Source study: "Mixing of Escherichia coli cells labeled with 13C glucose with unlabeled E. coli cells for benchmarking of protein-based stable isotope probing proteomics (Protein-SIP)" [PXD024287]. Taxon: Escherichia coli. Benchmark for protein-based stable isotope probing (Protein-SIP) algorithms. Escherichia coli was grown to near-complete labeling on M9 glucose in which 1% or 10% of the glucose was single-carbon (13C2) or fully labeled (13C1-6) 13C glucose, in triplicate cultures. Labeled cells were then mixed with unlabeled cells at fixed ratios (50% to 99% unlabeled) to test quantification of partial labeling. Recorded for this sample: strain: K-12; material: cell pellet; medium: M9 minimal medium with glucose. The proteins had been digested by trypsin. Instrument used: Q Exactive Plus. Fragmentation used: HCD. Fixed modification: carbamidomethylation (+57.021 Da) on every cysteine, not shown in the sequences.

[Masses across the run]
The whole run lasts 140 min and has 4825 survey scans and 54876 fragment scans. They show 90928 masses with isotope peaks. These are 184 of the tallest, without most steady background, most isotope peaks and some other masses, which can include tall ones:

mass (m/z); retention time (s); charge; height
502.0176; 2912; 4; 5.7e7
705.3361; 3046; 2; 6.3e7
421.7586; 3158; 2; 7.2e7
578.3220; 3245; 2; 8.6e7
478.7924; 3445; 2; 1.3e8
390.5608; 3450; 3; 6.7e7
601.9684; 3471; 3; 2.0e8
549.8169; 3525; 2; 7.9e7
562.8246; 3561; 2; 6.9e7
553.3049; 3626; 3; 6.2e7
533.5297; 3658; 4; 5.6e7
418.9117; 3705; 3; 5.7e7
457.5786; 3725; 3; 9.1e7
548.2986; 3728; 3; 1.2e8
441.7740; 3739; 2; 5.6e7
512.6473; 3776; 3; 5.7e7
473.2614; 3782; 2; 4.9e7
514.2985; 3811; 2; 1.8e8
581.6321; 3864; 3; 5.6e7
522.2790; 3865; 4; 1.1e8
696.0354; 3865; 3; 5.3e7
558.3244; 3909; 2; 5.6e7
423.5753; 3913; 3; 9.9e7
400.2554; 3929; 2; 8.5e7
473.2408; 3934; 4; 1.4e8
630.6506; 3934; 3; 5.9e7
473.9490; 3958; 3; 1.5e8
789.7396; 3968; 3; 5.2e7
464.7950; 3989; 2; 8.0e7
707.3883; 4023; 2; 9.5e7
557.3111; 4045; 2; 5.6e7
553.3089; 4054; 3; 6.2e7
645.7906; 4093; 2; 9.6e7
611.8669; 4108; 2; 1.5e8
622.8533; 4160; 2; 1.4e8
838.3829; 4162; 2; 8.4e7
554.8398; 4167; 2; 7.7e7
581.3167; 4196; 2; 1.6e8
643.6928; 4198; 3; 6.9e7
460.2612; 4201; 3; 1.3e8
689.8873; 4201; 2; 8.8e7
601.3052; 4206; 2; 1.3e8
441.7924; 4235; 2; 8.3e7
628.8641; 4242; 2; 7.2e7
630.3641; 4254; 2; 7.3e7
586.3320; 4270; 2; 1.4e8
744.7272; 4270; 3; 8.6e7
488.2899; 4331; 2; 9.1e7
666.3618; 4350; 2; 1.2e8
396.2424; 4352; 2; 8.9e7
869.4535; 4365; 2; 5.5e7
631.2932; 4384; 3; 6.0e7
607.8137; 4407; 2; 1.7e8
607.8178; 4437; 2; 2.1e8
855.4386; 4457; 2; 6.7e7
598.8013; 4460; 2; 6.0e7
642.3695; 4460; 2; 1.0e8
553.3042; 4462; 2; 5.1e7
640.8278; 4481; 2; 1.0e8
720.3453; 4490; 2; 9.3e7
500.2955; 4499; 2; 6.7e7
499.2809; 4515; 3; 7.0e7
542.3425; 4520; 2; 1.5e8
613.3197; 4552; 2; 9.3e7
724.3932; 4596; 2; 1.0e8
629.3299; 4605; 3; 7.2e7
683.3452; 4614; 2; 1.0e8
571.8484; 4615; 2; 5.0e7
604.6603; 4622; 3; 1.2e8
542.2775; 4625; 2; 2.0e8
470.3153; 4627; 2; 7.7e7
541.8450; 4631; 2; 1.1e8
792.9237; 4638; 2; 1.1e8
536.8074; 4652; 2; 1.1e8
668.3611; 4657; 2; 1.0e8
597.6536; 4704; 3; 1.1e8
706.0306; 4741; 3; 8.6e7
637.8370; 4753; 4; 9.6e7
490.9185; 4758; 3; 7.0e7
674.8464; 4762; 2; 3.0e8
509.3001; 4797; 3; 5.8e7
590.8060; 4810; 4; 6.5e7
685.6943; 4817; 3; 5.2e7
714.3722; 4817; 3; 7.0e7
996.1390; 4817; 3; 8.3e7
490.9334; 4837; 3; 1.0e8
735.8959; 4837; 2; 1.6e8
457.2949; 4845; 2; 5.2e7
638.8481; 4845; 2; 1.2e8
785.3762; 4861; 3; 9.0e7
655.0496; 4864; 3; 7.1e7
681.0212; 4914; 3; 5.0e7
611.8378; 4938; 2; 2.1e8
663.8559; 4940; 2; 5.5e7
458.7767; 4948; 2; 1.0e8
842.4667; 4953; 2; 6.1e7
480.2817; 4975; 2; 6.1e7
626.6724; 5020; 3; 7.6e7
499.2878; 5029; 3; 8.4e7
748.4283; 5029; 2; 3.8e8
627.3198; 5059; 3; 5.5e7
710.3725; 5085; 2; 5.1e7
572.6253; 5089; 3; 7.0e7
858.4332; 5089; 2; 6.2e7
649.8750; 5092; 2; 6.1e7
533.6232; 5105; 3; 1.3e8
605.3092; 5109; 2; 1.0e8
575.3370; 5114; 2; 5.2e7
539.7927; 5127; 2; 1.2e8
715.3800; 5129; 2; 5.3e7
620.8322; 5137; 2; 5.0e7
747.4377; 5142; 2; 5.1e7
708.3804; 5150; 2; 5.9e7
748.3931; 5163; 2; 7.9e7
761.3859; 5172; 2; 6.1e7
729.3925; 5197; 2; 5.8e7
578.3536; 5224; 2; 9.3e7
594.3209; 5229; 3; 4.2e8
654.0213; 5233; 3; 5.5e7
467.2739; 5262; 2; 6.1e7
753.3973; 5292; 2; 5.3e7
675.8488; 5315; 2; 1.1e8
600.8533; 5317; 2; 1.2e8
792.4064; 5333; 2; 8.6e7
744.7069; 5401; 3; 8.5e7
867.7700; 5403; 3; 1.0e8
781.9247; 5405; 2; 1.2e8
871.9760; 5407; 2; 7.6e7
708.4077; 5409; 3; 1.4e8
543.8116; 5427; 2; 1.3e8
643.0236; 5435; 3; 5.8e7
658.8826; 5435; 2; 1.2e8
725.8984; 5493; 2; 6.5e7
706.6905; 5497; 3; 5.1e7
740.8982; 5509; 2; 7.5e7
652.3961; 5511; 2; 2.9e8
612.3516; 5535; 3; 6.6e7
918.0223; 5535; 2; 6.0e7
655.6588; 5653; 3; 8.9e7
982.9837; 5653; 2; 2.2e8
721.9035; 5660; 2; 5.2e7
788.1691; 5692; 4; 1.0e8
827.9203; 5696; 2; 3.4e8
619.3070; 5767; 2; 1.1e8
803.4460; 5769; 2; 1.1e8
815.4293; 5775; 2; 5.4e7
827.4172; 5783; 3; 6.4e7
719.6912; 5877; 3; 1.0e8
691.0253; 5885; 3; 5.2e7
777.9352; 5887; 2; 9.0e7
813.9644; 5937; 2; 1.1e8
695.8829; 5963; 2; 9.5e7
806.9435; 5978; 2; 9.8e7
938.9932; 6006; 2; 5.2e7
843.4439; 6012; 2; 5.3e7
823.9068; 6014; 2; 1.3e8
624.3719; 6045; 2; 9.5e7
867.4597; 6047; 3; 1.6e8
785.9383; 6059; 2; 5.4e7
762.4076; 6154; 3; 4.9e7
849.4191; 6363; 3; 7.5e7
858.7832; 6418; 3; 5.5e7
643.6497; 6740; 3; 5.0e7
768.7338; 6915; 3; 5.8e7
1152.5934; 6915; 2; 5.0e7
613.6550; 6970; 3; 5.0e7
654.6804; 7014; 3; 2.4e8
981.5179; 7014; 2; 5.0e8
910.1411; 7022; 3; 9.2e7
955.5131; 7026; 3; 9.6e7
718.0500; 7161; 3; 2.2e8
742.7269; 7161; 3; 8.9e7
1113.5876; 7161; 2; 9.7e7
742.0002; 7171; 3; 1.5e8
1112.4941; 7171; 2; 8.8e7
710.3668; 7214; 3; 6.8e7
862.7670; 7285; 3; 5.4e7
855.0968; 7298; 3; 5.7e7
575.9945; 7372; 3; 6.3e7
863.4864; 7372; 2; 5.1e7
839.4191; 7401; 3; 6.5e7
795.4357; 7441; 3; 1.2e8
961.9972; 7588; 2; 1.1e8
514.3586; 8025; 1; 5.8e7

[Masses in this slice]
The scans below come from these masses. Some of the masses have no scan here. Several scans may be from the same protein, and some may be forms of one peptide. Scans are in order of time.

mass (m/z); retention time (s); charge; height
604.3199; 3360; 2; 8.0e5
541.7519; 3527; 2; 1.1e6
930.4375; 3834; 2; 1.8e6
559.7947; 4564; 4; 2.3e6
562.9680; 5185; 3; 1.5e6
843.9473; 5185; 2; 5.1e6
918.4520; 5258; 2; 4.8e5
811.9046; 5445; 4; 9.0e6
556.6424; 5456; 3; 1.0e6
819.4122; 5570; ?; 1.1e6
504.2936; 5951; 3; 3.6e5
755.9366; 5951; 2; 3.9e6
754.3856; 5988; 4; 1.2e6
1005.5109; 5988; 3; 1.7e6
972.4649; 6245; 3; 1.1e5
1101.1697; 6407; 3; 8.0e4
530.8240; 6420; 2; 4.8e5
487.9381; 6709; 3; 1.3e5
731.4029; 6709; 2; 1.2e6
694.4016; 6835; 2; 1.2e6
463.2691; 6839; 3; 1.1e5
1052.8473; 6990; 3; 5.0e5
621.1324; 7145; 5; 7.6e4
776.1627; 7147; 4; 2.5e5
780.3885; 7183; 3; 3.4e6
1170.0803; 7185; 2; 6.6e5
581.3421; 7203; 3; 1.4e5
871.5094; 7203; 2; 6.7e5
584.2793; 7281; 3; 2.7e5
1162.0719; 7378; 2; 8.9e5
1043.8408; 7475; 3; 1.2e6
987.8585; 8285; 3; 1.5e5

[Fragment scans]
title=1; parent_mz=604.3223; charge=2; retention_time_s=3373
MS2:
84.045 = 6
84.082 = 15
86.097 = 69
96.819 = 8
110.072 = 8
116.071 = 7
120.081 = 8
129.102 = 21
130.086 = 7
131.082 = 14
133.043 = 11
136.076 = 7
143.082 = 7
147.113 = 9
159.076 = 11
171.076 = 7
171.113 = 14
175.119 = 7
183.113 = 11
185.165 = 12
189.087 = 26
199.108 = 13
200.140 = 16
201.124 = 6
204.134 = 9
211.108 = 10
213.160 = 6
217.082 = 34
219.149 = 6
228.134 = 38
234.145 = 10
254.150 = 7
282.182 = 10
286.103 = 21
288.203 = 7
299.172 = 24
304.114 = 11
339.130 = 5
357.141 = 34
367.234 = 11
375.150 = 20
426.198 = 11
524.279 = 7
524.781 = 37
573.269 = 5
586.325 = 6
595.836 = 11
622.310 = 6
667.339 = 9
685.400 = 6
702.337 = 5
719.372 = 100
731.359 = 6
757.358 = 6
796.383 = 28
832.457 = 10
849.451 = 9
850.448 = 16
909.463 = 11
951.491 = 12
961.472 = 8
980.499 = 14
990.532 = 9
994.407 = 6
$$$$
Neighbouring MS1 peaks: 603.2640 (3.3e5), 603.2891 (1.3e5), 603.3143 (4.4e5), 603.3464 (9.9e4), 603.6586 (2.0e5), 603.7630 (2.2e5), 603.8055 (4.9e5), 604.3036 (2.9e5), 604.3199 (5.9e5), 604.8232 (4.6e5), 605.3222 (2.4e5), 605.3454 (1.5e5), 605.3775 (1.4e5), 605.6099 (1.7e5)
Leading candidate: LNAIESNYVGK
Est. probability: 99%
Source protein: L-cystine transporter TcyP (tcyP, P77529)
Peak identities: 84.045: E-H2O immonium, 84.082: K-NH3 immonium, 86.097: L/I immonium, 129.102: y1-H2O, 130.086: y1-NH3, 136.076: Y immonium, 147.113: y1, 200.140: a2, 204.134: y2, 211.108: b2-NH3, 228.134: b2, 299.172: b3, 667.339: y6, 796.383: y7, 909.463: y8, 980.499: y9
Likely also present: SESAIPAEQFK [z=2] - 217.082: b2, 304.114: b3, 375.150: b4, 719.372: y6, 832.457: y7

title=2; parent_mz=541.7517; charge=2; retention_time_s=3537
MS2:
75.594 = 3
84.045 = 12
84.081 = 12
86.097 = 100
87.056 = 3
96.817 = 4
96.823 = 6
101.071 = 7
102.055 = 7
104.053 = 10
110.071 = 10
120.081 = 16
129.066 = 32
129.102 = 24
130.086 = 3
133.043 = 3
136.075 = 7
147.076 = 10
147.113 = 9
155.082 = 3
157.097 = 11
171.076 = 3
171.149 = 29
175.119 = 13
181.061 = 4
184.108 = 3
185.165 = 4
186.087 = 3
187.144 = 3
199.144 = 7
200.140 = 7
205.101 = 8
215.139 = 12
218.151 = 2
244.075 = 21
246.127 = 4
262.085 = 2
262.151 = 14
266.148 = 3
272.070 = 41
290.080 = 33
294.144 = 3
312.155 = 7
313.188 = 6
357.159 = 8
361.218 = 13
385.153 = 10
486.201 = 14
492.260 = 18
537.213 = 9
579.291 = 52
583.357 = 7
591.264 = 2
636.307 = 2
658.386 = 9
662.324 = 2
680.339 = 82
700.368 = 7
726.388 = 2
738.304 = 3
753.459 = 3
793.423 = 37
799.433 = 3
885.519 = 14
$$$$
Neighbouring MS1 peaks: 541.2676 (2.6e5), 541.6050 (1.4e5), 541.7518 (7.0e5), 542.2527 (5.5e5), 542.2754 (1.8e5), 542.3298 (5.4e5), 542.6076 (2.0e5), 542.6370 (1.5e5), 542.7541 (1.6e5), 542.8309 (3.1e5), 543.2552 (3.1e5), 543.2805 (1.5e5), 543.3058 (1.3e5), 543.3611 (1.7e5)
Leading candidate: ECITSMVSR
Est. probability: 99%
Source protein: Protein-export protein SecB (secB, P0AG88)
Peak identities: 84.045: E-H2O immonium, 86.097: L/I immonium, 102.055: a1, 104.053: M immonium, 133.043: C(cam) immonium, 175.119: y1, 187.144: int. IT-CO, 215.139: int. IT, 262.085: a2, 262.151: y2, 272.070: b2-H2O, 290.080: b2, 361.218: y3, 385.153: b3-H2O, 486.201: b4-H2O, 492.260: y4, 579.291: y5, 662.324: y6-H2O, 680.339: y6, 793.423: y7

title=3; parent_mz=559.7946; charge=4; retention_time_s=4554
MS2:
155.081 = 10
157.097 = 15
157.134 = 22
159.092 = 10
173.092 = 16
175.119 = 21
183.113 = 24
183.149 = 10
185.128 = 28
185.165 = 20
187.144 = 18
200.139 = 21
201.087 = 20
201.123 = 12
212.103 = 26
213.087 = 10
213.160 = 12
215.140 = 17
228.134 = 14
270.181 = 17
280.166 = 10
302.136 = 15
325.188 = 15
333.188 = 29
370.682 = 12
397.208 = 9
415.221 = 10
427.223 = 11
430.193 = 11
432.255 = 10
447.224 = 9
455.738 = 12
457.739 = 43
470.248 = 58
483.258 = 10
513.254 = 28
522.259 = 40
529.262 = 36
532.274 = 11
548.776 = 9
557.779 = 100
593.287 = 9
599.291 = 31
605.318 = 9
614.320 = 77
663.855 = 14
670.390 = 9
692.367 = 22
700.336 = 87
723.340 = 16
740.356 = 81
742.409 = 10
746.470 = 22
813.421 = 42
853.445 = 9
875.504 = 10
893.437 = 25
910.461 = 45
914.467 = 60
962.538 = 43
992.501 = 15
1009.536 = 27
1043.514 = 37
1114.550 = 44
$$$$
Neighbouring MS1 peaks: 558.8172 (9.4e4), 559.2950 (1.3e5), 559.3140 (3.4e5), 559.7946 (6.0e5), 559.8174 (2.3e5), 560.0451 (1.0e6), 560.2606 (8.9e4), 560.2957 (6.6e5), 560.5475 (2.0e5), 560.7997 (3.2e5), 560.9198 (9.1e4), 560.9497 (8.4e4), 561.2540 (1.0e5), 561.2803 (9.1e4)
Leading candidate: VKEGDPNLGVIAETLTEHGTR
Est. probability: 99%
Source protein: Glutathione synthetase (gshB, P58578)
Peak identities: 157.097: int. GV, 157.134: int. IA-CO, 173.092: int. AE-CO, 175.119: y1, 185.128: int. IA, 185.165: int. VI-CO, 187.144: int. TL-CO, 200.139: int. NL-CO, 201.087: int. AE, 212.103: int. PN, 213.087: int. DP, 213.160: int. VI, 215.140: int. TL, 228.134: int. NL, 270.181: int. LGV, 302.136: int. AET, 325.188: int. PNL, 333.188: y3, 370.682: b7 2+, 397.208: b4-NH3, 415.221: int. IAET, 427.223: b8 2+, 430.193: int. KEGD, 447.224: b9-NH3 2+, 455.738: b9 2+, 457.739: y8 2+, 470.248: y4, 513.254: y9-H2O 2+, 522.259: y9 2+, 529.262: b5, 548.776: y10-H2O 2+, 557.779: y10 2+, 599.291: y5, 605.318: y11-H2O 2+, 614.320: y11 2+, 663.855: y12 2+, 692.367: y13 2+, 700.336: y6, 723.340: b7-NH3, 740.356: b7, 813.421: y7, 853.445: b8, 893.437: b9-NH3, 910.461: b9, 914.467: y8, 992.501: b10-NH3, 1009.536: b10, 1043.514: y9, 1114.550: y10

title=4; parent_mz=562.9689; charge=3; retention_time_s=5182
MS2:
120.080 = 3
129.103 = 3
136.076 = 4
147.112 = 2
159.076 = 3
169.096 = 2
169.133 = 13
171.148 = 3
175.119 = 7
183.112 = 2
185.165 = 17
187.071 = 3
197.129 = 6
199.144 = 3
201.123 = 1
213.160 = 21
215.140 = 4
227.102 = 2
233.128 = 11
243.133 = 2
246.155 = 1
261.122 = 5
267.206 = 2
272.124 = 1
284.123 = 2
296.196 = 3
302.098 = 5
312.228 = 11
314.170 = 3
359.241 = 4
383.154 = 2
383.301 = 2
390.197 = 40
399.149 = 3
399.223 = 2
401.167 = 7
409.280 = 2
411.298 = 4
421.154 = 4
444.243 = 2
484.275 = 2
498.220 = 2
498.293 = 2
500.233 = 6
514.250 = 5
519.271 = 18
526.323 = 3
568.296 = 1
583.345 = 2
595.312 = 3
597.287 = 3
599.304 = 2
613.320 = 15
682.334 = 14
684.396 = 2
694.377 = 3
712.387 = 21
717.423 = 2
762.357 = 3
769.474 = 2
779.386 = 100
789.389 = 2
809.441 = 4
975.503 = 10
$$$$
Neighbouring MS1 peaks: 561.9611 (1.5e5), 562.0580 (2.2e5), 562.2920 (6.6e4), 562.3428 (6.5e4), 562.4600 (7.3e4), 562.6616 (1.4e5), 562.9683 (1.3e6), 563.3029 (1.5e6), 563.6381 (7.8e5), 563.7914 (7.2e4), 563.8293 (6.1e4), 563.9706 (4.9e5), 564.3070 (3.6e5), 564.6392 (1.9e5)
Leading candidate: VLVVDGEPVPYCLAR
Est. probability: 99%
Source protein: Glutathione synthetase (gshB, P58578)
Peak identities: 136.076: Y immonium, 159.076: int. GE-CO, 169.133: int. PV-CO, 171.148: int. VV-CO, 175.119: y1, 185.165: a2, 187.071: int. GE, 197.129: int. PV, 199.144: int. VV, 213.160: b2, 227.102: int. EP, 233.128: int. PY-CO, 246.155: y2, 261.122: int. PY, 272.124: int. VDG, 284.123: int. GEP, 302.098: int. DGE, 312.228: b3, 314.170: int. VVD, 359.241: y3, 383.301: a4, 390.197: y6 2+, 399.149: int. DGEP, 401.167: int. VDGE, 411.298: b4, 421.154: int. PYC, 519.271: y4, 526.323: b5, 583.345: b6, 682.334: y5, 684.396: a7, 694.377: b7-H2O, 712.387: b7, 762.357: y6-NH3, 779.386: y6, 809.441: b8, 975.503: y8

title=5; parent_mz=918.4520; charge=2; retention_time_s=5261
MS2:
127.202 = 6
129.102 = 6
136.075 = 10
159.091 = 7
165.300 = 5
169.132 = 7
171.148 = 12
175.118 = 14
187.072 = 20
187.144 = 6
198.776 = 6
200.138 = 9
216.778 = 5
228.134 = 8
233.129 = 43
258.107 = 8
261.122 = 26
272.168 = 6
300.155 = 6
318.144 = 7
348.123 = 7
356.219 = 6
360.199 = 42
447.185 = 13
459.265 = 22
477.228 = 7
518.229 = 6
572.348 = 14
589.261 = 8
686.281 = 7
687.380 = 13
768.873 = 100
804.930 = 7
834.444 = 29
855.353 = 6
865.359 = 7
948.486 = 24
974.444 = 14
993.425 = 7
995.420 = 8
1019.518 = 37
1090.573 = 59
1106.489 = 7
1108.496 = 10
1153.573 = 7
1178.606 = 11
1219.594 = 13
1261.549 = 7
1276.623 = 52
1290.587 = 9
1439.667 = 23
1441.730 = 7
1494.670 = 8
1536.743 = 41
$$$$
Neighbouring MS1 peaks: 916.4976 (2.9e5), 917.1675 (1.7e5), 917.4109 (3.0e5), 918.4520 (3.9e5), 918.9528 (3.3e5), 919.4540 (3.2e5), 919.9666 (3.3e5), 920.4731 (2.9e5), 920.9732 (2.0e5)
Leading candidate: GELPYGEAANFDLVGQR
Est. probability: 99%
Source protein: NAD-capped RNA hydrolase NudC (nudC, Q8X6X7)
Peak identities: 136.075: Y immonium, 175.118: y1, 187.072: b2, 233.129: int. PY-CO, 258.107: int. GEA, 261.122: int. PY, 300.155: b3, 318.144: int. PYG, 360.199: y3, 447.185: int. PYGE, 459.265: y4, 572.348: y5, 589.261: int. PYGEAA, 687.380: y6, 768.873: y14 2+, 834.444: y7, 948.486: y8, 1019.518: y9, 1090.573: y10, 1219.594: y11, 1276.623: y12, 1439.667: y13, 1536.743: y14

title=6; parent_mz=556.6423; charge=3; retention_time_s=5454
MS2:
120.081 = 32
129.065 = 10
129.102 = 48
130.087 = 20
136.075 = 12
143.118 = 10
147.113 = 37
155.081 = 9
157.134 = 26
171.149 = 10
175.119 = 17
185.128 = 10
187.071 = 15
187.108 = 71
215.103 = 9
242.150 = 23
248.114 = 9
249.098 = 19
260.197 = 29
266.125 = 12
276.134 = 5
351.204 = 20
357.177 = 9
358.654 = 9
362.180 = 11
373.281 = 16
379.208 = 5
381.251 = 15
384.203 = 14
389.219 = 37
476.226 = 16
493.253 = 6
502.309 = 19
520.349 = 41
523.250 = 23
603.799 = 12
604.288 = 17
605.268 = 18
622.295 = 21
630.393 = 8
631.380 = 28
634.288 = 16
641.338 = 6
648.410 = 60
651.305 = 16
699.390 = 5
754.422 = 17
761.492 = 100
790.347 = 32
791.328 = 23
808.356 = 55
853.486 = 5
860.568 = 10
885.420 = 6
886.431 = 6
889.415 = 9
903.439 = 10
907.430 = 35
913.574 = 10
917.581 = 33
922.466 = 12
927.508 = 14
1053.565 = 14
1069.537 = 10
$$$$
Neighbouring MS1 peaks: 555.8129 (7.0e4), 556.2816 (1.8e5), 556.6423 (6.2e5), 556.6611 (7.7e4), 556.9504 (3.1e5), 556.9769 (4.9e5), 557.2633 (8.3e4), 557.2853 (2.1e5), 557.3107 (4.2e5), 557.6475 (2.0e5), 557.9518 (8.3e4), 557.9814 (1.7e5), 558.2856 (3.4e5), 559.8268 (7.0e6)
Leading candidate: QHLNEEGVIQFLLK
Est. probability: 99%
Source protein: Esterase YbfF (ybfF, P75736)
Peak identities: 120.081: F immonium, 129.102: y1-H2O, 130.087: y1-NH3, 147.113: y1, 187.071: int. EG, 242.150: int. IQ, 248.114: b2-H2O, 249.098: b2-NH3, 260.197: y2, 266.125: b2, 276.134: int. QF, 357.177: int. LNE, 362.180: b3-NH3, 373.281: y3, 379.208: b3, 381.251: y6 2+, 389.219: int. IQF, 476.226: b4-NH3, 493.253: b4, 520.349: y4, 604.288: b5-H2O, 605.268: b5-NH3, 622.295: b5, 631.380: y5-NH3, 648.410: y5, 761.492: y6, 790.347: b7-H2O, 791.328: b7-NH3, 808.356: b7, 860.568: y7, 889.415: b8-H2O, 907.430: b8, 917.581: y8

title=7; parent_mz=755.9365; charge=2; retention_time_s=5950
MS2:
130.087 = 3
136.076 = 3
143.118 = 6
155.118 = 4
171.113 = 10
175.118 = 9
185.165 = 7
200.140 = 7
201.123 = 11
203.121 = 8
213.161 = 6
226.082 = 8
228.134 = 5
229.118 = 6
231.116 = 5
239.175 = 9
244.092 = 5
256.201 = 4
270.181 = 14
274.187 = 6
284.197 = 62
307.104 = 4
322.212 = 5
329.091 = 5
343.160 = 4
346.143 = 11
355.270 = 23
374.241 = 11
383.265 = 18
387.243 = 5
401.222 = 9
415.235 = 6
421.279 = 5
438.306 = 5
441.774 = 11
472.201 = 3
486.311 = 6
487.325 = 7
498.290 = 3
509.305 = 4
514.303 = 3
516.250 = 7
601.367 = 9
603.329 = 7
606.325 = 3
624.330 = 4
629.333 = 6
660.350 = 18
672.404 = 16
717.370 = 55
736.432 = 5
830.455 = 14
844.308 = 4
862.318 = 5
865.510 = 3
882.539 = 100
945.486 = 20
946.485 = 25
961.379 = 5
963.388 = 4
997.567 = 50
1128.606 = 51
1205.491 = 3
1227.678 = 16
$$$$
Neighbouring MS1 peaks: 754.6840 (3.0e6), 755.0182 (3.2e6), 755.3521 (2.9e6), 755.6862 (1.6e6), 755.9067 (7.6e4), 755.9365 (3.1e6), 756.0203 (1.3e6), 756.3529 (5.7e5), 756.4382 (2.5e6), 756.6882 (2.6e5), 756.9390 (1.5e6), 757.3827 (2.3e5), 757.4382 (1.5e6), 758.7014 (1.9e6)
Leading candidate: LGIVMDPIANINIK
Est. probability: 99%
Source protein: Glutathione synthetase (gshB, P58578)
Peak identities: 130.087: y1-NH3, 143.118: a2, 171.113: b2, 185.165: int. IV-CO, 200.140: int. NI-CO, 203.121: int. VM-CO, 213.161: int. IV, 228.134: int. NI, 231.116: int. VM, 256.201: a3, 270.181: int. GIV, 284.197: b3, 346.143: int. VMD, 355.270: a4, 374.241: y3, 383.265: b4, 401.222: int. GIVM, 441.774: y8 2+, 486.311: a5, 487.325: y4, 509.305: int. PIANI, 514.303: b5, 601.367: y5, 629.333: b6, 672.404: y6, 865.510: y8-NH3, 882.539: y8, 997.567: y9, 1128.606: y10, 1227.678: y11

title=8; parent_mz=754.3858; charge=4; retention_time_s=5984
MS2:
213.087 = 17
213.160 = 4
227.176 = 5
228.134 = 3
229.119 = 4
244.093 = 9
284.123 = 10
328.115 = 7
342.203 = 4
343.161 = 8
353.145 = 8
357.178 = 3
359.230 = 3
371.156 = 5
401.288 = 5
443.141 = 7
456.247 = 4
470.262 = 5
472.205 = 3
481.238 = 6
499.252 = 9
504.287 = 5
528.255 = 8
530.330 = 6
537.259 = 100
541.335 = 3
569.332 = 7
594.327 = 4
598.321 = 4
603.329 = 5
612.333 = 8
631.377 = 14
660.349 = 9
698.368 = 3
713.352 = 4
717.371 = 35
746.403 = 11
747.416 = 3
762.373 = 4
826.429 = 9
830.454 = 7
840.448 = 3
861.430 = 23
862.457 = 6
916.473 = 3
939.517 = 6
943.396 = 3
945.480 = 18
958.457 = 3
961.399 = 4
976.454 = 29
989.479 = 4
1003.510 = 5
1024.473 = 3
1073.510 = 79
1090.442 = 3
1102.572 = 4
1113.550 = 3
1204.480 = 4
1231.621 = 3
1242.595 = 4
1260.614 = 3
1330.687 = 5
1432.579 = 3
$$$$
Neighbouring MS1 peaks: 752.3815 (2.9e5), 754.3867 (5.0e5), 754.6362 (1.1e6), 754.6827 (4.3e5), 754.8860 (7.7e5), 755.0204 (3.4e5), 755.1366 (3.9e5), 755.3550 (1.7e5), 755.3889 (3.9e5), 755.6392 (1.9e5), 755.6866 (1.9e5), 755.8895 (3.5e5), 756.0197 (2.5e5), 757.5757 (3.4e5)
Leading candidate: LIDQVEGALYEVKPDASIPDDDTELLR
Est. probability: 99%
Source protein: Anti-adapter protein IraP (iraP, P0AAP0)
Peak identities: 213.087: int. PD, 227.176: b2, 228.134: int. QV, 229.119: int. ID, 244.093: int. DQ, 284.123: int. PDA, 328.115: int. PDD, 342.203: b3, 343.161: int. DQV, 357.178: int. IDQ, 371.156: int. PDAS, 401.288: y3, 443.141: int. PDDD, 456.247: int. IDQV, 470.262: b4, 472.205: int. DQVE, 528.255: y9-H2O 2+, 530.330: y4, 537.259: y9 2+, 541.335: a5, 569.332: b5, 631.377: y5, 698.368: b6, 746.403: y6, 826.429: b8, 861.430: y7, 862.457: b16-H2O 2+, 939.517: b9, 958.457: y8-H2O, 976.454: y8, 1073.510: y9, 1102.572: b10, 1231.621: b11, 1330.687: b12

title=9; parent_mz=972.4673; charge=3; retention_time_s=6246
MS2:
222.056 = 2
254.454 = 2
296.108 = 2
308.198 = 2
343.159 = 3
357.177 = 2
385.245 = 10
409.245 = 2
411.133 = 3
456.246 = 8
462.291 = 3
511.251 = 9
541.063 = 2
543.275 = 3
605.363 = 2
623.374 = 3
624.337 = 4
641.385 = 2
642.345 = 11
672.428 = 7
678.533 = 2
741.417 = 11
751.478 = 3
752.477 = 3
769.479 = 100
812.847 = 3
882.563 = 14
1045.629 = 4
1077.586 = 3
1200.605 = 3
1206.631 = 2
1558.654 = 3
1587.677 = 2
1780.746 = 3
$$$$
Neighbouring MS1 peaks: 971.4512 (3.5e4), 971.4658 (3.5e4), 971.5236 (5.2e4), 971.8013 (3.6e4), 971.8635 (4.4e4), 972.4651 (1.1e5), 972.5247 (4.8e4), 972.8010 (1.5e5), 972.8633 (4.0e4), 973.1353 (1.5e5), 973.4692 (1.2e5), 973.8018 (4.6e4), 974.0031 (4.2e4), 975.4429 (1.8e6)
Leading candidate: VGADISVVGYDDTEDSSCYIPPLTTIK
Est. probability: 90%
Source protein: Lactose operon repressor (lacI, P03023)
Peak identities: 308.198: int. IPP, 343.159: b4, 357.177: int. GADI, 385.245: y7 2+, 409.245: int. PPLT, 411.133: int. SCY, 456.246: b5, 462.291: y4, 543.275: b6, 623.374: int. PPLTTI, 624.337: b7-H2O, 642.345: b7, 672.428: y6, 741.417: b8, 751.478: y7-H2O, 769.479: y7, 882.563: y8, 1045.629: y9

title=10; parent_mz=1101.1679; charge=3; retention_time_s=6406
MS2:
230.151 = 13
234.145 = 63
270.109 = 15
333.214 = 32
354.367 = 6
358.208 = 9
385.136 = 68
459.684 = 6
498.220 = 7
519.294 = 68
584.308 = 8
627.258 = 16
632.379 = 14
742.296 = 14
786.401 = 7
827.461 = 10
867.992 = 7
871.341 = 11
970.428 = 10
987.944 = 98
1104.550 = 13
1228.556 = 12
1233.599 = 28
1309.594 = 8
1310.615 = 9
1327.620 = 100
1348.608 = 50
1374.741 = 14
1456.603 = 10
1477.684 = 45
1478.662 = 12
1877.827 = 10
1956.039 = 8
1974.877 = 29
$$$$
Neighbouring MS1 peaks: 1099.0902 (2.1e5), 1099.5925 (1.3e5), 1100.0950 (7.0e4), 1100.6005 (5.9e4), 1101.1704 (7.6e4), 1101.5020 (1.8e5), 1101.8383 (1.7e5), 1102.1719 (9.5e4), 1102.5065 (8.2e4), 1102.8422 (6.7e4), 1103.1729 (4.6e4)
Leading candidate: TKQPEDWLDDVPGDDIEDEDDEIIWVSK
Est. probability: 99%
Source protein: Dual-action ribosomal maturation protein DarP (darP, P0A8X1)
Peak identities: 230.151: b2, 234.145: y2, 270.109: int. PGD, 333.214: y3, 358.208: b3, 385.136: int. PGDD, 498.220: int. PGDDI, 519.294: y4, 584.308: b5, 632.379: y5, 987.944: y17 2+, 1104.550: y9, 1228.556: b10, 1233.599: y10, 1309.594: b11-H2O, 1327.620: b11, 1348.608: y11, 1477.684: y12, 1877.827: y16, 1974.877: y17

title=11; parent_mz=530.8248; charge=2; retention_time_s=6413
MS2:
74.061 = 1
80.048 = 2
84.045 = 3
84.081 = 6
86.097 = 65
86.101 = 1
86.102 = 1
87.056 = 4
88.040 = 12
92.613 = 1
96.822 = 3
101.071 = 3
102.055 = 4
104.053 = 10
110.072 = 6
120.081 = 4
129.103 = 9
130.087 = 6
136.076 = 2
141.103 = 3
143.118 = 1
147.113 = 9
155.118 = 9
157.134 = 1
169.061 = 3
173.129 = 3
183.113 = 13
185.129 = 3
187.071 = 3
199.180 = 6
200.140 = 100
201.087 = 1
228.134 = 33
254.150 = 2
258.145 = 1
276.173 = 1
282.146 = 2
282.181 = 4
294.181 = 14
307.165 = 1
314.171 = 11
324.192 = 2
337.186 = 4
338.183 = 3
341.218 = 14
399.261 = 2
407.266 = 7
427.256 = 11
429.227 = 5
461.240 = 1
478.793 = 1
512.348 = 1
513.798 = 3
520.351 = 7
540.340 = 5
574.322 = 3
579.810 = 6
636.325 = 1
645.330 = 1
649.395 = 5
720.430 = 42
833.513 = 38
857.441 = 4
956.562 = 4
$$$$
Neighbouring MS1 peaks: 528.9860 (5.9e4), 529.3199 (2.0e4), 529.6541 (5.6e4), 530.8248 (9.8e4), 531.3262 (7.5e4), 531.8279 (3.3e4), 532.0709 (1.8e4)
Leading candidate: NLIAELLFK
Est. probability: 99%
Source protein: Anti-adapter protein IraP (iraP, P0AAP0)
Peak identities: 84.045: E-H2O immonium, 84.081: K-NH3 immonium, 86.097: L/I immonium, 87.056: a1, 102.055: E immonium, 120.081: F immonium, 129.103: y1-H2O, 130.087: y1-NH3, 147.113: y1, 157.134: int. IA-CO, 185.129: int. IA, 200.140: a2, 201.087: int. AE, 228.134: b2, 276.173: y2-H2O, 294.181: y2, 314.171: int. IAE, 324.192: b3-NH3, 341.218: b3, 407.266: y3, 427.256: int. LIAE, 520.351: y4, 649.395: y5, 720.430: y6, 833.513: y7

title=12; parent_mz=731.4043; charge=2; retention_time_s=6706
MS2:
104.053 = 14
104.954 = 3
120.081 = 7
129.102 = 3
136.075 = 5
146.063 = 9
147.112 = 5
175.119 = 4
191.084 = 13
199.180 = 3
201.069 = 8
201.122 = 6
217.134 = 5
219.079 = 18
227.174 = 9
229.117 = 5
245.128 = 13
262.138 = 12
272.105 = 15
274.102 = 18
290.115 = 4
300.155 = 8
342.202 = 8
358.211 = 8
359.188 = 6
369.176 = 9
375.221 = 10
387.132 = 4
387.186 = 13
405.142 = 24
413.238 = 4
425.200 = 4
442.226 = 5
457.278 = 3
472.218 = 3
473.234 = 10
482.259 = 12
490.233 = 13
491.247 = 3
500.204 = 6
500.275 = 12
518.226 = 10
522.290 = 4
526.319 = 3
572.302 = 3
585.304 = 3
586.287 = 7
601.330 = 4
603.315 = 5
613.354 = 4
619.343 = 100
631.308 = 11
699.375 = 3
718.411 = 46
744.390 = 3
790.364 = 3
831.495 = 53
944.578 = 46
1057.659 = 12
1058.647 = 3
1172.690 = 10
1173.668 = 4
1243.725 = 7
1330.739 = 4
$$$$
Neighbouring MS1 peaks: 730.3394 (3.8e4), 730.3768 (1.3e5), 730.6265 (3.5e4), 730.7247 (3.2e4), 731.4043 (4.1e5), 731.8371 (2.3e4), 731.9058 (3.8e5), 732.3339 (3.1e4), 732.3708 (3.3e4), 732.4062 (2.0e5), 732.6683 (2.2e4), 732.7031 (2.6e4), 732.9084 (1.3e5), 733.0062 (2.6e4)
Leading candidate: MSADLLIVPFIDK
Est. probability: 99%
Source protein: Universal stress protein D (uspD, P0AAB8)
Peak identities: 104.053: M immonium, 120.081: F immonium, 129.102: y1-H2O, 147.112: y1, 191.084: a2, 199.180: int. LL-CO, 201.069: b2-H2O, 201.122: int. DL-CO, 217.134: int. PF-CO, 219.079: b2, 227.174: int. LL, 229.117: int. DL, 245.128: int. PF, 262.138: y2, 272.105: b3-H2O, 274.102: int. SAD, 290.115: b3, 300.155: int. ADL, 342.202: int. DLL, 358.211: int. PFI, 375.221: y3, 387.132: b4-H2O, 387.186: int. SADL, 405.142: b4, 413.238: int. ADLL, 457.278: int. IVPF, 473.234: int. PFID, 490.233: a5, 518.226: b5, 522.290: y4, 601.330: y5-H2O, 603.315: a6, 619.343: y5, 631.308: b6, 718.411: y6, 744.390: b7, 831.495: y7, 944.578: y8, 1057.659: y9, 1172.690: y10, 1243.725: y11

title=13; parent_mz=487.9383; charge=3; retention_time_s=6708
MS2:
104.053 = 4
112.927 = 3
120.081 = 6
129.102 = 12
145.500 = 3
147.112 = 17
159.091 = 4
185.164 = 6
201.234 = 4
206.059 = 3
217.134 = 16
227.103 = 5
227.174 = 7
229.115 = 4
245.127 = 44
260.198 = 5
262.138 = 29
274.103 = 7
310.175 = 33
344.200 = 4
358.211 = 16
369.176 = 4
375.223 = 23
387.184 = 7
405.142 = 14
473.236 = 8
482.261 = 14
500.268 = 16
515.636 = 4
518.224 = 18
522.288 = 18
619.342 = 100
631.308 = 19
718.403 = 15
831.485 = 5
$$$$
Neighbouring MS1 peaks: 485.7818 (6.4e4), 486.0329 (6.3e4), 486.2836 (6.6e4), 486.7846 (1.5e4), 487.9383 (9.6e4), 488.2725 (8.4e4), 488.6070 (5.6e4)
Same neutral mass as scan 12, in a different charge state and at about the same time. The peaks in common include scan 12's b6, y1, y2, y3, y4, y5, y6 and y7.
Leading candidate: MSADLLIVPFIDK
Est. probability: 99%
Source protein: Universal stress protein D (uspD, P0AAB8)
Peak identities: 104.053: M immonium, 120.081: F immonium, 129.102: y1-H2O, 147.112: y1, 217.134: int. PF-CO, 227.174: int. LL, 245.127: int. PF, 262.138: y2, 274.103: int. SAD, 310.175: y5 2+, 358.211: int. PFI, 375.223: y3, 387.184: int. SADL, 405.142: b4, 473.236: int. PFID, 482.261: precursor-NH3 3+, 518.224: b5, 522.288: y4, 619.342: y5, 631.308: b6, 718.403: y6, 831.485: y7

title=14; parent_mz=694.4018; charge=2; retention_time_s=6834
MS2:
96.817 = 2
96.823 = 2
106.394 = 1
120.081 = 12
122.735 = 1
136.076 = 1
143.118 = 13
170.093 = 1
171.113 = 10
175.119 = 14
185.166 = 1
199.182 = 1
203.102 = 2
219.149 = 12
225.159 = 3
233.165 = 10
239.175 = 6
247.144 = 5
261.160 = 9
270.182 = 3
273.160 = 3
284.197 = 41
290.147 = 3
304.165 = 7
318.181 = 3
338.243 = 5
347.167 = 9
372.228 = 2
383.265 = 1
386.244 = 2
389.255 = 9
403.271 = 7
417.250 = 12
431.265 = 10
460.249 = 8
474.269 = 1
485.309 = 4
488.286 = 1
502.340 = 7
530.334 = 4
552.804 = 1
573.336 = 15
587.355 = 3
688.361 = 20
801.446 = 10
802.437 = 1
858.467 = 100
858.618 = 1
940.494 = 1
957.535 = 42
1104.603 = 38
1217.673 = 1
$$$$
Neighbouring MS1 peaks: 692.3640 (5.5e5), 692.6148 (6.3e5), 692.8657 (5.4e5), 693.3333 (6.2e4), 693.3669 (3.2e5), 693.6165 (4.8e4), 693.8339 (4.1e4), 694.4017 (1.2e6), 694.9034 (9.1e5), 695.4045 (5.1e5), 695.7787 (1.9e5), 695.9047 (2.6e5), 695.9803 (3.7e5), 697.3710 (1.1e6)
Leading candidate: GLIFVGLDIIGDR
Est. probability: 99%
Source protein: Glutathione synthetase (gshB, P58578)
Peak identities: 120.081: F immonium, 143.118: a2, 171.113: b2, 175.119: y1, 219.149: int. FV-CO, 233.165: int. IF-CO, 247.144: int. FV, 261.160: int. IF, 270.182: int. VGL, 284.197: b3, 290.147: y2, 304.165: int. FVG, 347.167: y3, 403.271: a4, 417.250: int. IFVG, 431.265: b4, 460.249: y4, 502.340: a5, 530.334: b5, 552.804: y10 2+, 573.336: y5, 587.355: b6, 688.361: y6, 801.446: y7, 858.467: y8, 957.535: y9, 1104.603: y10

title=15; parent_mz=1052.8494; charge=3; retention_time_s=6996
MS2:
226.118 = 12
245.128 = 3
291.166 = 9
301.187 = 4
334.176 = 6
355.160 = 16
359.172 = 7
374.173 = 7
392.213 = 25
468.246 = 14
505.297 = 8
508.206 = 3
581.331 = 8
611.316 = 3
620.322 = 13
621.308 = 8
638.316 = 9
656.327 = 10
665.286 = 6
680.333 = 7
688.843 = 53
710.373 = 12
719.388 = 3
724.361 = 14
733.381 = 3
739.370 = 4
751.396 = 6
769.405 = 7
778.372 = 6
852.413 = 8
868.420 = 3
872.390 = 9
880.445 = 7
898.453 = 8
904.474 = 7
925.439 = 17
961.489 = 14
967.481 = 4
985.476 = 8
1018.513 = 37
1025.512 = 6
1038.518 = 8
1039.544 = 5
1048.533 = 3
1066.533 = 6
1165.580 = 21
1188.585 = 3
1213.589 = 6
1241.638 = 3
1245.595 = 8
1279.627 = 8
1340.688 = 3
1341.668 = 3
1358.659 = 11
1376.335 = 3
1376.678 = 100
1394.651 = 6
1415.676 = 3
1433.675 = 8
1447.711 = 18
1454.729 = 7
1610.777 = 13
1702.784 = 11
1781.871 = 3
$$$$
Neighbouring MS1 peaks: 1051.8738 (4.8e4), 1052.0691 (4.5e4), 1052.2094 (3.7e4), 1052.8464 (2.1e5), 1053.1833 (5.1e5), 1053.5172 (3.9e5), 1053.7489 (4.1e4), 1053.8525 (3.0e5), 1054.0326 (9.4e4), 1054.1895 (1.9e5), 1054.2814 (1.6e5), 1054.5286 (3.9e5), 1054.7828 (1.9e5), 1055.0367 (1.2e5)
Leading candidate: STPQEIIESVEYGIYAPNFGGGQVDITSGK
Est. probability: 99%
Source protein: Metalloprotease TldD (tldD, P0AGG8)
Peak identities: 226.118: int. PQ, 291.166: y3, 334.176: int. YGI, 355.160: int. PQE, 359.172: int. PNF, 392.213: y4, 468.246: int. PQEI, 505.297: y5, 581.331: int. PQEII, 620.322: y6, 638.316: b6-H2O, 656.327: b6, 680.333: y14-NH3 2+, 688.843: y14 2+, 710.373: int. PQEIIE, 719.388: y7, 724.361: y15 2+, 751.396: b7-H2O, 769.405: b7, 880.445: b8-H2O, 898.453: b8, 904.474: y9, 961.489: y10, 967.481: b9-H2O, 985.476: b9, 1018.513: y11, 1066.533: b10-H2O, 1165.580: y12, 1213.589: b11, 1279.627: y13, 1358.659: b12-H2O, 1415.676: b13-H2O, 1433.675: b13, 1447.711: y15, 1610.777: y16

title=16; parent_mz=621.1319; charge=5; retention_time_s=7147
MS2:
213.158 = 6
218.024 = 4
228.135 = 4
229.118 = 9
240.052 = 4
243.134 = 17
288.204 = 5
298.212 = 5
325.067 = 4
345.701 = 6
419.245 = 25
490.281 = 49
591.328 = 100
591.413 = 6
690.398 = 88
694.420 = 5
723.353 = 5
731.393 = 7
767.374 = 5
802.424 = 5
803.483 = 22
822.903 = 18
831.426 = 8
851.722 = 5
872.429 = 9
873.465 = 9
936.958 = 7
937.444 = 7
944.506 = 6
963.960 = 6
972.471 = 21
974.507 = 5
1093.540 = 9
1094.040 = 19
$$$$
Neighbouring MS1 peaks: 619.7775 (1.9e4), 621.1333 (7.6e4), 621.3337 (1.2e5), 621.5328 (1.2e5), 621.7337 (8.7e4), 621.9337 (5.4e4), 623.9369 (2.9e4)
Leading candidate: LAQKEEESKELCAQVEALEIIVTAMLR
Est. probability: 90%
Source protein: Anti-adapter protein IraP (iraP, P0AAP0)
Peak identities: 213.158: int. IV, 228.135: int. QV, 229.118: int. VE, 243.134: int. EL, 288.204: y2, 345.701: y6 2+, 419.245: y3, 490.281: y4, 591.328: y5, 690.398: y6, 723.353: b12 2+, 803.483: y7, 822.903: b14 2+, 872.429: b15 2+, 936.958: b16 2+, 963.960: b17-NH3 2+, 972.471: b17 2+, 1093.540: b19 2+, 1094.040: b19 2+ M+1

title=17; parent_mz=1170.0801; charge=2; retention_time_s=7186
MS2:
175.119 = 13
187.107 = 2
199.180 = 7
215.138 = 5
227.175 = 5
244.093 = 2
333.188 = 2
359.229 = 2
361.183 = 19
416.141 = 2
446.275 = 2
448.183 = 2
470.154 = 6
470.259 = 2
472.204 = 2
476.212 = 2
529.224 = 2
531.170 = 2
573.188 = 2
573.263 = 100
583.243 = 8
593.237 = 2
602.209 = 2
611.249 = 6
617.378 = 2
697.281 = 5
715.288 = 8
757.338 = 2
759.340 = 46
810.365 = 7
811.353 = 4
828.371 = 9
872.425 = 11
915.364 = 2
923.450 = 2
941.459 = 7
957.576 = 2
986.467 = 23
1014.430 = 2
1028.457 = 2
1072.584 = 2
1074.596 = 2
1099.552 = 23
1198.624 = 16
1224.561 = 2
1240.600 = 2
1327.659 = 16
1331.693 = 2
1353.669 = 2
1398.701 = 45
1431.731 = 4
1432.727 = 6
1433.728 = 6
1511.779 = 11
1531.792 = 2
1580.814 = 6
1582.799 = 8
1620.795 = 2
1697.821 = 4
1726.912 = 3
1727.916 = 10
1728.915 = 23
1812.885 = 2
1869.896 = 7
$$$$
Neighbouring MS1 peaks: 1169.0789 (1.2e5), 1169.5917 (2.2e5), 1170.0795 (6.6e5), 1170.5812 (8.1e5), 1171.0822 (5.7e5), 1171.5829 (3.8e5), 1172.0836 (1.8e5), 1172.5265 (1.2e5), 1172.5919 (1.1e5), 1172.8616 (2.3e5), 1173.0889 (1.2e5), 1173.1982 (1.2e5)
Leading candidate: LIDQGDDAIAEVLNLWPDADR
Est. probability: 99%
Source protein: Dual-action ribosomal maturation protein DarP (darP, P0A8X1)
Peak identities: 175.119: y1, 199.180: a2, 227.175: b2, 244.093: int. DQ, 361.183: y3, 416.141: int. DQGD, 470.259: b4, 476.212: y4, 573.263: y5, 757.338: b7, 759.340: y6, 810.365: b8-H2O, 811.353: b8-NH3, 828.371: b8, 872.425: y7, 923.450: b9-H2O, 941.459: b9, 986.467: y8, 1099.552: y9, 1198.624: y10, 1240.600: b12, 1327.659: y11, 1353.669: b13, 1398.701: y12, 1511.779: y13, 1580.814: b15, 1582.799: y14, 1697.821: y15, 1812.885: y16, 1869.896: y17

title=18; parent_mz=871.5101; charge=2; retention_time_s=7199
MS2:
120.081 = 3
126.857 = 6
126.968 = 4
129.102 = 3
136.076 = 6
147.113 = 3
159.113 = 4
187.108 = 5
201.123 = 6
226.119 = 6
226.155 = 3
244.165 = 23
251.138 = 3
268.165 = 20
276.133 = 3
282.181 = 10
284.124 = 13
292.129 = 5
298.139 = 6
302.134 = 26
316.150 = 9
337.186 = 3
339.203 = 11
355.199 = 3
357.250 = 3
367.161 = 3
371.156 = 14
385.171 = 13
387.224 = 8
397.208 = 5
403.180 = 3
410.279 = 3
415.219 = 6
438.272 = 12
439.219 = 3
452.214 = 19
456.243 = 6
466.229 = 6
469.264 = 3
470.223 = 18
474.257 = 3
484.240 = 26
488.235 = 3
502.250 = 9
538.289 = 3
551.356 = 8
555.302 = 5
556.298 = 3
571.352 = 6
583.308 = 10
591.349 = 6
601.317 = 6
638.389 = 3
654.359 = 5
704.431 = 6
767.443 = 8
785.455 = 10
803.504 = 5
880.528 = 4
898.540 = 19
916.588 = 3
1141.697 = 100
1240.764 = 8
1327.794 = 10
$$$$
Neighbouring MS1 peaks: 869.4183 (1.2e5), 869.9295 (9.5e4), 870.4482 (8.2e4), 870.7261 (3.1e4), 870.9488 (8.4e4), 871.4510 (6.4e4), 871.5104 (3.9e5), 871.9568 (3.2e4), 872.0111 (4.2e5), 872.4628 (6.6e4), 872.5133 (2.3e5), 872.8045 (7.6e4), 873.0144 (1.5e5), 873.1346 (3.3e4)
Leading candidate: VSDLSVPQLVLSFIPK
Est. probability: 99%
Source protein: L-cystine transporter TcyP (tcyP, P77529)
Peak identities: 120.081: F immonium, 129.102: y1-H2O, 147.113: y1, 159.113: a2, 187.108: b2, 201.123: int. LS, 226.119: int. PQ, 226.155: y2-H2O, 244.165: y2, 284.124: b3-H2O, 298.139: int. SDL-H2O, 302.134: b3, 316.150: int. SDL, 339.203: int. PQL, 357.250: y3, 387.224: a4, 397.208: b4-H2O, 403.180: int. SDLS, 415.219: b4, 438.272: int. VPQL, 474.257: a5, 484.240: b5-H2O, 502.250: b5, 551.356: int. PQLVL, 571.352: y10 2+, 583.308: b6-H2O, 591.349: y5, 601.317: b6, 638.389: int. PQLVLS, 704.431: y6, 803.504: y7, 916.588: y8, 1141.697: y10, 1240.764: y11, 1327.794: y12

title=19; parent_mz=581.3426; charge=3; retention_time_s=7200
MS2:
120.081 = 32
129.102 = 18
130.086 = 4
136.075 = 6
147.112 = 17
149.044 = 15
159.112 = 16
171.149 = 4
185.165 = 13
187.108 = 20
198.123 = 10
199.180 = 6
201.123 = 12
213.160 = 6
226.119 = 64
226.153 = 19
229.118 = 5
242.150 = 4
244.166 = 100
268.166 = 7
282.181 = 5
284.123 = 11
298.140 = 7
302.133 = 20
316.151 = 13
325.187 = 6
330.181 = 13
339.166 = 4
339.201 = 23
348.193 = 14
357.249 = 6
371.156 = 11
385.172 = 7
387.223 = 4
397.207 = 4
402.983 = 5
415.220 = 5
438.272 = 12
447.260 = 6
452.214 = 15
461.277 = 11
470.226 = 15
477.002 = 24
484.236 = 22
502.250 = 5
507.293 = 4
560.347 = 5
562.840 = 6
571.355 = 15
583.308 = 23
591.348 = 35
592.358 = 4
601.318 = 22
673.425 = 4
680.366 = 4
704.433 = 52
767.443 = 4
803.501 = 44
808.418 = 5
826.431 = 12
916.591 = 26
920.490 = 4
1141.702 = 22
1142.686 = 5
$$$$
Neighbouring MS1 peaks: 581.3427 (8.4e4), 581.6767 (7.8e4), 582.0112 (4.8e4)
Same neutral mass as scan 18, in a different charge state and at about the same time. Shared peaks include that scan's y2, y3, y5, y6, y7, y8, y10 and y10 2+.
Leading candidate: VSDLSVPQLVLSFIPK
Est. probability: 99%
Source protein: L-cystine transporter TcyP (tcyP, P77529)
Peak identities: 120.081: F immonium, 129.102: y1-H2O, 130.086: y1-NH3, 147.112: y1, 159.112: a2, 185.165: int. LV-CO, 187.108: b2, 198.123: int. PQ-CO, 201.123: int. LS, 213.160: int. LV, 226.119: int. PQ, 226.153: y2-H2O, 229.118: int. DL, 242.150: int. QL, 244.166: y2, 284.123: b3-H2O, 298.140: int. SDL-H2O, 302.133: b3, 316.151: int. SDL, 325.187: int. VPQ, 330.181: int. LSF-H2O, 339.201: int. PQL, 348.193: int. LSF, 357.249: y3, 387.223: a4, 397.207: b4-H2O, 415.220: b4, 438.272: int. VPQL, 447.260: int. VLSF, 461.277: int. LSFI, 484.236: b5-H2O, 502.250: b5, 562.840: y10-NH3 2+, 571.355: y10 2+, 583.308: b6-H2O, 591.348: y5, 601.318: b6, 680.366: b7-H2O, 704.433: y6, 803.501: y7, 808.418: b8-H2O, 826.431: b8, 916.591: y8, 1141.702: y10

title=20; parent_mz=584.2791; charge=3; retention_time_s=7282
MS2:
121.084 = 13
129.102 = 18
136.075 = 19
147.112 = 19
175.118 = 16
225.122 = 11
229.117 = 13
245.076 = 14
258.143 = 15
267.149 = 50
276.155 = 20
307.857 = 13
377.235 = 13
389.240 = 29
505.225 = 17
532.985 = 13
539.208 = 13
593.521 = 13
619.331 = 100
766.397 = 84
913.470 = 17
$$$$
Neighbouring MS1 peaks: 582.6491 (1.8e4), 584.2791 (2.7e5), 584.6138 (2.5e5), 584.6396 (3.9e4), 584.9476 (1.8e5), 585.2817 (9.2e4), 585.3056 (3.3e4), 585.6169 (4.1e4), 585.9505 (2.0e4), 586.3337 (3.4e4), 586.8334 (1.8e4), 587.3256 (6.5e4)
Leading candidate: FFDELDAFFTELEK
Est. probability: 99%
Source protein: Cellulose biosynthesis protein BcsG (bcsG, P37659)
Peak identities: 129.102: y1-H2O, 147.112: y1, 229.117: int. LD, 245.076: int. DE, 258.143: y2-H2O, 267.149: a2, 276.155: y2, 389.240: y3, 505.225: int. FDEL, 539.208: b4, 619.331: y5, 766.397: y6, 913.470: y7

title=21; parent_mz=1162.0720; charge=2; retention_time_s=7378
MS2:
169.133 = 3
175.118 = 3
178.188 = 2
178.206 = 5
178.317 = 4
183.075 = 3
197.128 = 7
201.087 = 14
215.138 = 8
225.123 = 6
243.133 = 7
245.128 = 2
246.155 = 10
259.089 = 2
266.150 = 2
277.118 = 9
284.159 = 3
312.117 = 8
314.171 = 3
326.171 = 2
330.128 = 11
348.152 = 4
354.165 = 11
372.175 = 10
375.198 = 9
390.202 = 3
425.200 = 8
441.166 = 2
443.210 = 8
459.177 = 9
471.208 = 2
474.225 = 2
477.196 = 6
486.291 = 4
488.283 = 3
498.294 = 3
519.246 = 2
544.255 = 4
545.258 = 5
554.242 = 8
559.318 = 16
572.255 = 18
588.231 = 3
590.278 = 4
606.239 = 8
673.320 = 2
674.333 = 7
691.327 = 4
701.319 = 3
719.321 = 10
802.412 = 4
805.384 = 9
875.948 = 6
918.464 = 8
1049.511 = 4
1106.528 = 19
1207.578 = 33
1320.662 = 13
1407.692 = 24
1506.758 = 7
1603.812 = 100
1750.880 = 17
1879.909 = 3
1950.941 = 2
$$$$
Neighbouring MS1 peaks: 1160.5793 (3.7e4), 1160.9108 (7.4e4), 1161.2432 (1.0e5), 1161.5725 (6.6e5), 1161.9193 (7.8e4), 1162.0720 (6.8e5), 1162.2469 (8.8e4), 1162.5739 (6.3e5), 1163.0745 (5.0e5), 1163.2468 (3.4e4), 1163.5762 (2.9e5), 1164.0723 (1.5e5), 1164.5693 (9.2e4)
Leading candidate: EIEAEFPVSITGMLMDAIEAR via the M+1 peak
Est. probability: 99%
Source protein: Glutathione synthetase (gshB, P58578)
Peak identities: 169.133: int. PV-CO, 175.118: y1, 183.075: int. EA-H2O, 197.128: int. PV, 201.087: int. EA, 215.138: a2, 225.123: b2-H2O, 243.133: b2, 245.128: int. FP, 246.155: y2, 266.150: int. PVS-H2O, 277.118: int. EF, 284.159: int. PVS, 312.117: int. EAE-H2O, 314.171: int. IEA, 330.128: int. EAE, 348.152: int. AEF, 354.165: b3-H2O, 372.175: b3, 375.198: y3, 425.200: b4-H2O, 443.210: b4, 477.196: int. EAEF, 488.283: y4, 498.294: int. PVSIT, 544.255: a5, 545.258: y10-NH3 2+, 554.242: b5-H2O, 559.318: y5, 572.255: b5, 691.327: a6, 719.321: b6, 802.412: y15 2+, 805.384: y7, 875.948: y16 2+, 918.464: y8, 1049.511: y9, 1106.528: y10, 1207.578: y11, 1320.662: y12, 1407.692: y13, 1506.758: y14, 1603.812: y15, 1750.880: y16, 1879.909: y17, 1950.941: y18

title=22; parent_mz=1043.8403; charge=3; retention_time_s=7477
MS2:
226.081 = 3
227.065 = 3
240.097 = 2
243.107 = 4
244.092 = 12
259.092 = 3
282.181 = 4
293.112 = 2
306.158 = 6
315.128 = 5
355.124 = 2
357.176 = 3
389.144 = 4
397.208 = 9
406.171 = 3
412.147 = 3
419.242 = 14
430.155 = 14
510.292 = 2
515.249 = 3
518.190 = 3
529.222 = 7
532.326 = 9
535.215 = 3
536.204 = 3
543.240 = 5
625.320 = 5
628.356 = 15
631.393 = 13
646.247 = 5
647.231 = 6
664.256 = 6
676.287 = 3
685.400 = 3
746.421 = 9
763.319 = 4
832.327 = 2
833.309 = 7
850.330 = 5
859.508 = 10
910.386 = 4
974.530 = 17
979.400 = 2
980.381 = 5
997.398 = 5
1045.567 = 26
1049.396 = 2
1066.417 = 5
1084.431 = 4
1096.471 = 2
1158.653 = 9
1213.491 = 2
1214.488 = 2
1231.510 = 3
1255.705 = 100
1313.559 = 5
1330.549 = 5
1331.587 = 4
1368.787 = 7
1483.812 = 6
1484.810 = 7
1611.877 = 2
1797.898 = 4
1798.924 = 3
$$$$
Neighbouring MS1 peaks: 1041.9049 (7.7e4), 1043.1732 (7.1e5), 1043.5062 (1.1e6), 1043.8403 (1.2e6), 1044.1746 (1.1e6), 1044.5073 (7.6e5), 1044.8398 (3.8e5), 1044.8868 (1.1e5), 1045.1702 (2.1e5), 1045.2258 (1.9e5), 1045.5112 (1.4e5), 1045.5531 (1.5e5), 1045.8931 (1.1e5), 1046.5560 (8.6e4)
Leading candidate: QNYEEWFSFVGEQDLPLADLDVILMR via the M+2 peak
Est. probability: 95%
Source protein: Glutathione synthetase (gshB, P58578)
Peak identities: 226.081: b2-NH3, 243.107: b2, 244.092: int. QD, 259.092: int. EE, 282.181: int. PLA, 293.112: int. YE, 306.158: y2, 315.128: int. GEQ, 357.176: int. QDL, 389.144: b3-NH3, 397.208: int. PLAD, 406.171: b3, 419.242: y3, 430.155: int. GEQD, 510.292: int. PLADL, 518.190: b4-NH3, 532.326: y4, 535.215: b4, 625.320: int. PLADLD, 628.356: y11 2+, 631.393: y5, 646.247: b5-H2O, 647.231: b5-NH3, 664.256: b5, 746.421: y6, 832.327: b6-H2O, 833.309: b6-NH3, 850.330: b6, 859.508: y7, 974.530: y8, 979.400: b7-H2O, 980.381: b7-NH3, 997.398: b7, 1045.567: y9, 1066.417: b8-H2O, 1084.431: b8, 1158.653: y10, 1213.491: b9-H2O, 1214.488: b9-H2O M+1, 1231.510: b9, 1255.705: y11, 1368.787: y12, 1483.812: y13, 1484.810: y13 M+1, 1611.877: y14

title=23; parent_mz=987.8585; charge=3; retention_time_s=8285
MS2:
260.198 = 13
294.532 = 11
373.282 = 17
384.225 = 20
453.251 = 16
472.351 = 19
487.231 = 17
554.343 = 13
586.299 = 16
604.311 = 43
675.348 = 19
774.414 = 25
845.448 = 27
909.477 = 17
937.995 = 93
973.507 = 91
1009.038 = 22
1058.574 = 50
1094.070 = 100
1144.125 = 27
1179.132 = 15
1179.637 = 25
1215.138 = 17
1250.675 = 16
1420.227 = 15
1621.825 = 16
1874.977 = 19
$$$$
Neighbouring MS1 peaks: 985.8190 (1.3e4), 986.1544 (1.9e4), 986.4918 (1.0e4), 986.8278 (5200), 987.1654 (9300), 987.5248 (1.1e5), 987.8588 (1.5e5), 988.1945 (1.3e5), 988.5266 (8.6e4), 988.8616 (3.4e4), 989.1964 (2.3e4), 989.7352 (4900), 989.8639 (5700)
Leading candidate: no peptide assigned
Some peaks fit a peptide that may have been co-isolated: FGVSAAAAVAVAAGPVEAAEEKTEFDVILK [z=3] - 260.198: y2, 373.282: y3, 472.351: y4, 604.311: b7, 675.348: b8, 774.414: b9, 845.448: b10, 1621.825: y14, 1874.977: y17

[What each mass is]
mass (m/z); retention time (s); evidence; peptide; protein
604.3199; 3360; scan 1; LNAIESNYVGK; tcyP
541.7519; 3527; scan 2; ECITSMVSR; secB
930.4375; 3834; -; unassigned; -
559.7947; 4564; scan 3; VKEGDPNLGVIAETLTEHGTR; gshB
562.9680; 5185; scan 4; VLVVDGEPVPYCLAR; gshB
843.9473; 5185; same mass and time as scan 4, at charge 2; VLVVDGEPVPYCLAR; gshB
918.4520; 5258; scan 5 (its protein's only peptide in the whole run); GELPYGEAANFDLVGQR; nudC (rests on one peptide)
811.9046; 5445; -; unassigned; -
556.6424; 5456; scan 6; QHLNEEGVIQFLLK; ybfF
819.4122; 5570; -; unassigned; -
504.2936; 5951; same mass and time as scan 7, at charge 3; LGIVMDPIANINIK; gshB
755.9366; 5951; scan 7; LGIVMDPIANINIK; gshB
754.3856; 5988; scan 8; LIDQVEGALYEVKPDASIPDDDTELLR; iraP
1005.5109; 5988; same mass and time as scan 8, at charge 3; LIDQVEGALYEVKPDASIPDDDTELLR; iraP
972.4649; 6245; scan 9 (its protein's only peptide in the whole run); VGADISVVGYDDTEDSSCYIPPLTTIK; lacI (rests on one peptide)
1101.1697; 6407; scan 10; TKQPEDWLDDVPGDDIEDEDDEIIWVSK; darP
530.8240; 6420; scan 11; NLIAELLFK; iraP
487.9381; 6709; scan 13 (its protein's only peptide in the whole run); MSADLLIVPFIDK; uspD (rests on one peptide)
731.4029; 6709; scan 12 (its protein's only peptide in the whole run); MSADLLIVPFIDK; uspD (rests on one peptide)
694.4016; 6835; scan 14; GLIFVGLDIIGDR; gshB
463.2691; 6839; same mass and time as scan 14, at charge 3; GLIFVGLDIIGDR; gshB
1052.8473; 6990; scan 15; STPQEIIESVEYGIYAPNFGGGQVDITSGK; tldD
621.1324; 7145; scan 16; LAQKEEESKELCAQVEALEIIVTAMLR; iraP
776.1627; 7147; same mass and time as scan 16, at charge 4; LAQKEEESKELCAQVEALEIIVTAMLR; iraP
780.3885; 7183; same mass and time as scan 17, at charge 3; LIDQGDDAIAEVLNLWPDADR; darP
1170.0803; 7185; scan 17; LIDQGDDAIAEVLNLWPDADR; darP
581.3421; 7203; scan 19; VSDLSVPQLVLSFIPK; tcyP
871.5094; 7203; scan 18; VSDLSVPQLVLSFIPK; tcyP
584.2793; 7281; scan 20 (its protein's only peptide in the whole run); FFDELDAFFTELEK; bcsG (rests on one peptide)
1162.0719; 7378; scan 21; EIEAEFPVSITGMLMDAIEAR via the M+1 peak; gshB
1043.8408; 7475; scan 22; QNYEEWFSFVGEQDLPLADLDVILMR via the M+2 peak; gshB
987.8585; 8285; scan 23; unassigned; -

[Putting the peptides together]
- Scans 1, 18 and 19: 2 peptides of L-cystine transporter TcyP (tcyP, P77529). These scans cover residues 147-173 of its 463 residues.
- Scans 3, 4, 7, 14, 21 and 22: 6 peptides of Glutathione synthetase (gshB, P58578). These scans cover residues 4-17, 61-86, 173-193, 211-225, 266-278 and 292-312 of its 315 residues.
- Scans 8, 11 and 16: 3 peptides of Anti-adapter protein IraP (iraP, P0AAP0). These scans cover residues 3-38 and 48-74 of its 86 residues.
- Scans 10 and 17: 2 peptides of Dual-action ribosomal maturation protein DarP (darP, P0A8X1). These scans cover residues 2-29 and 125-145 of its 183 residues.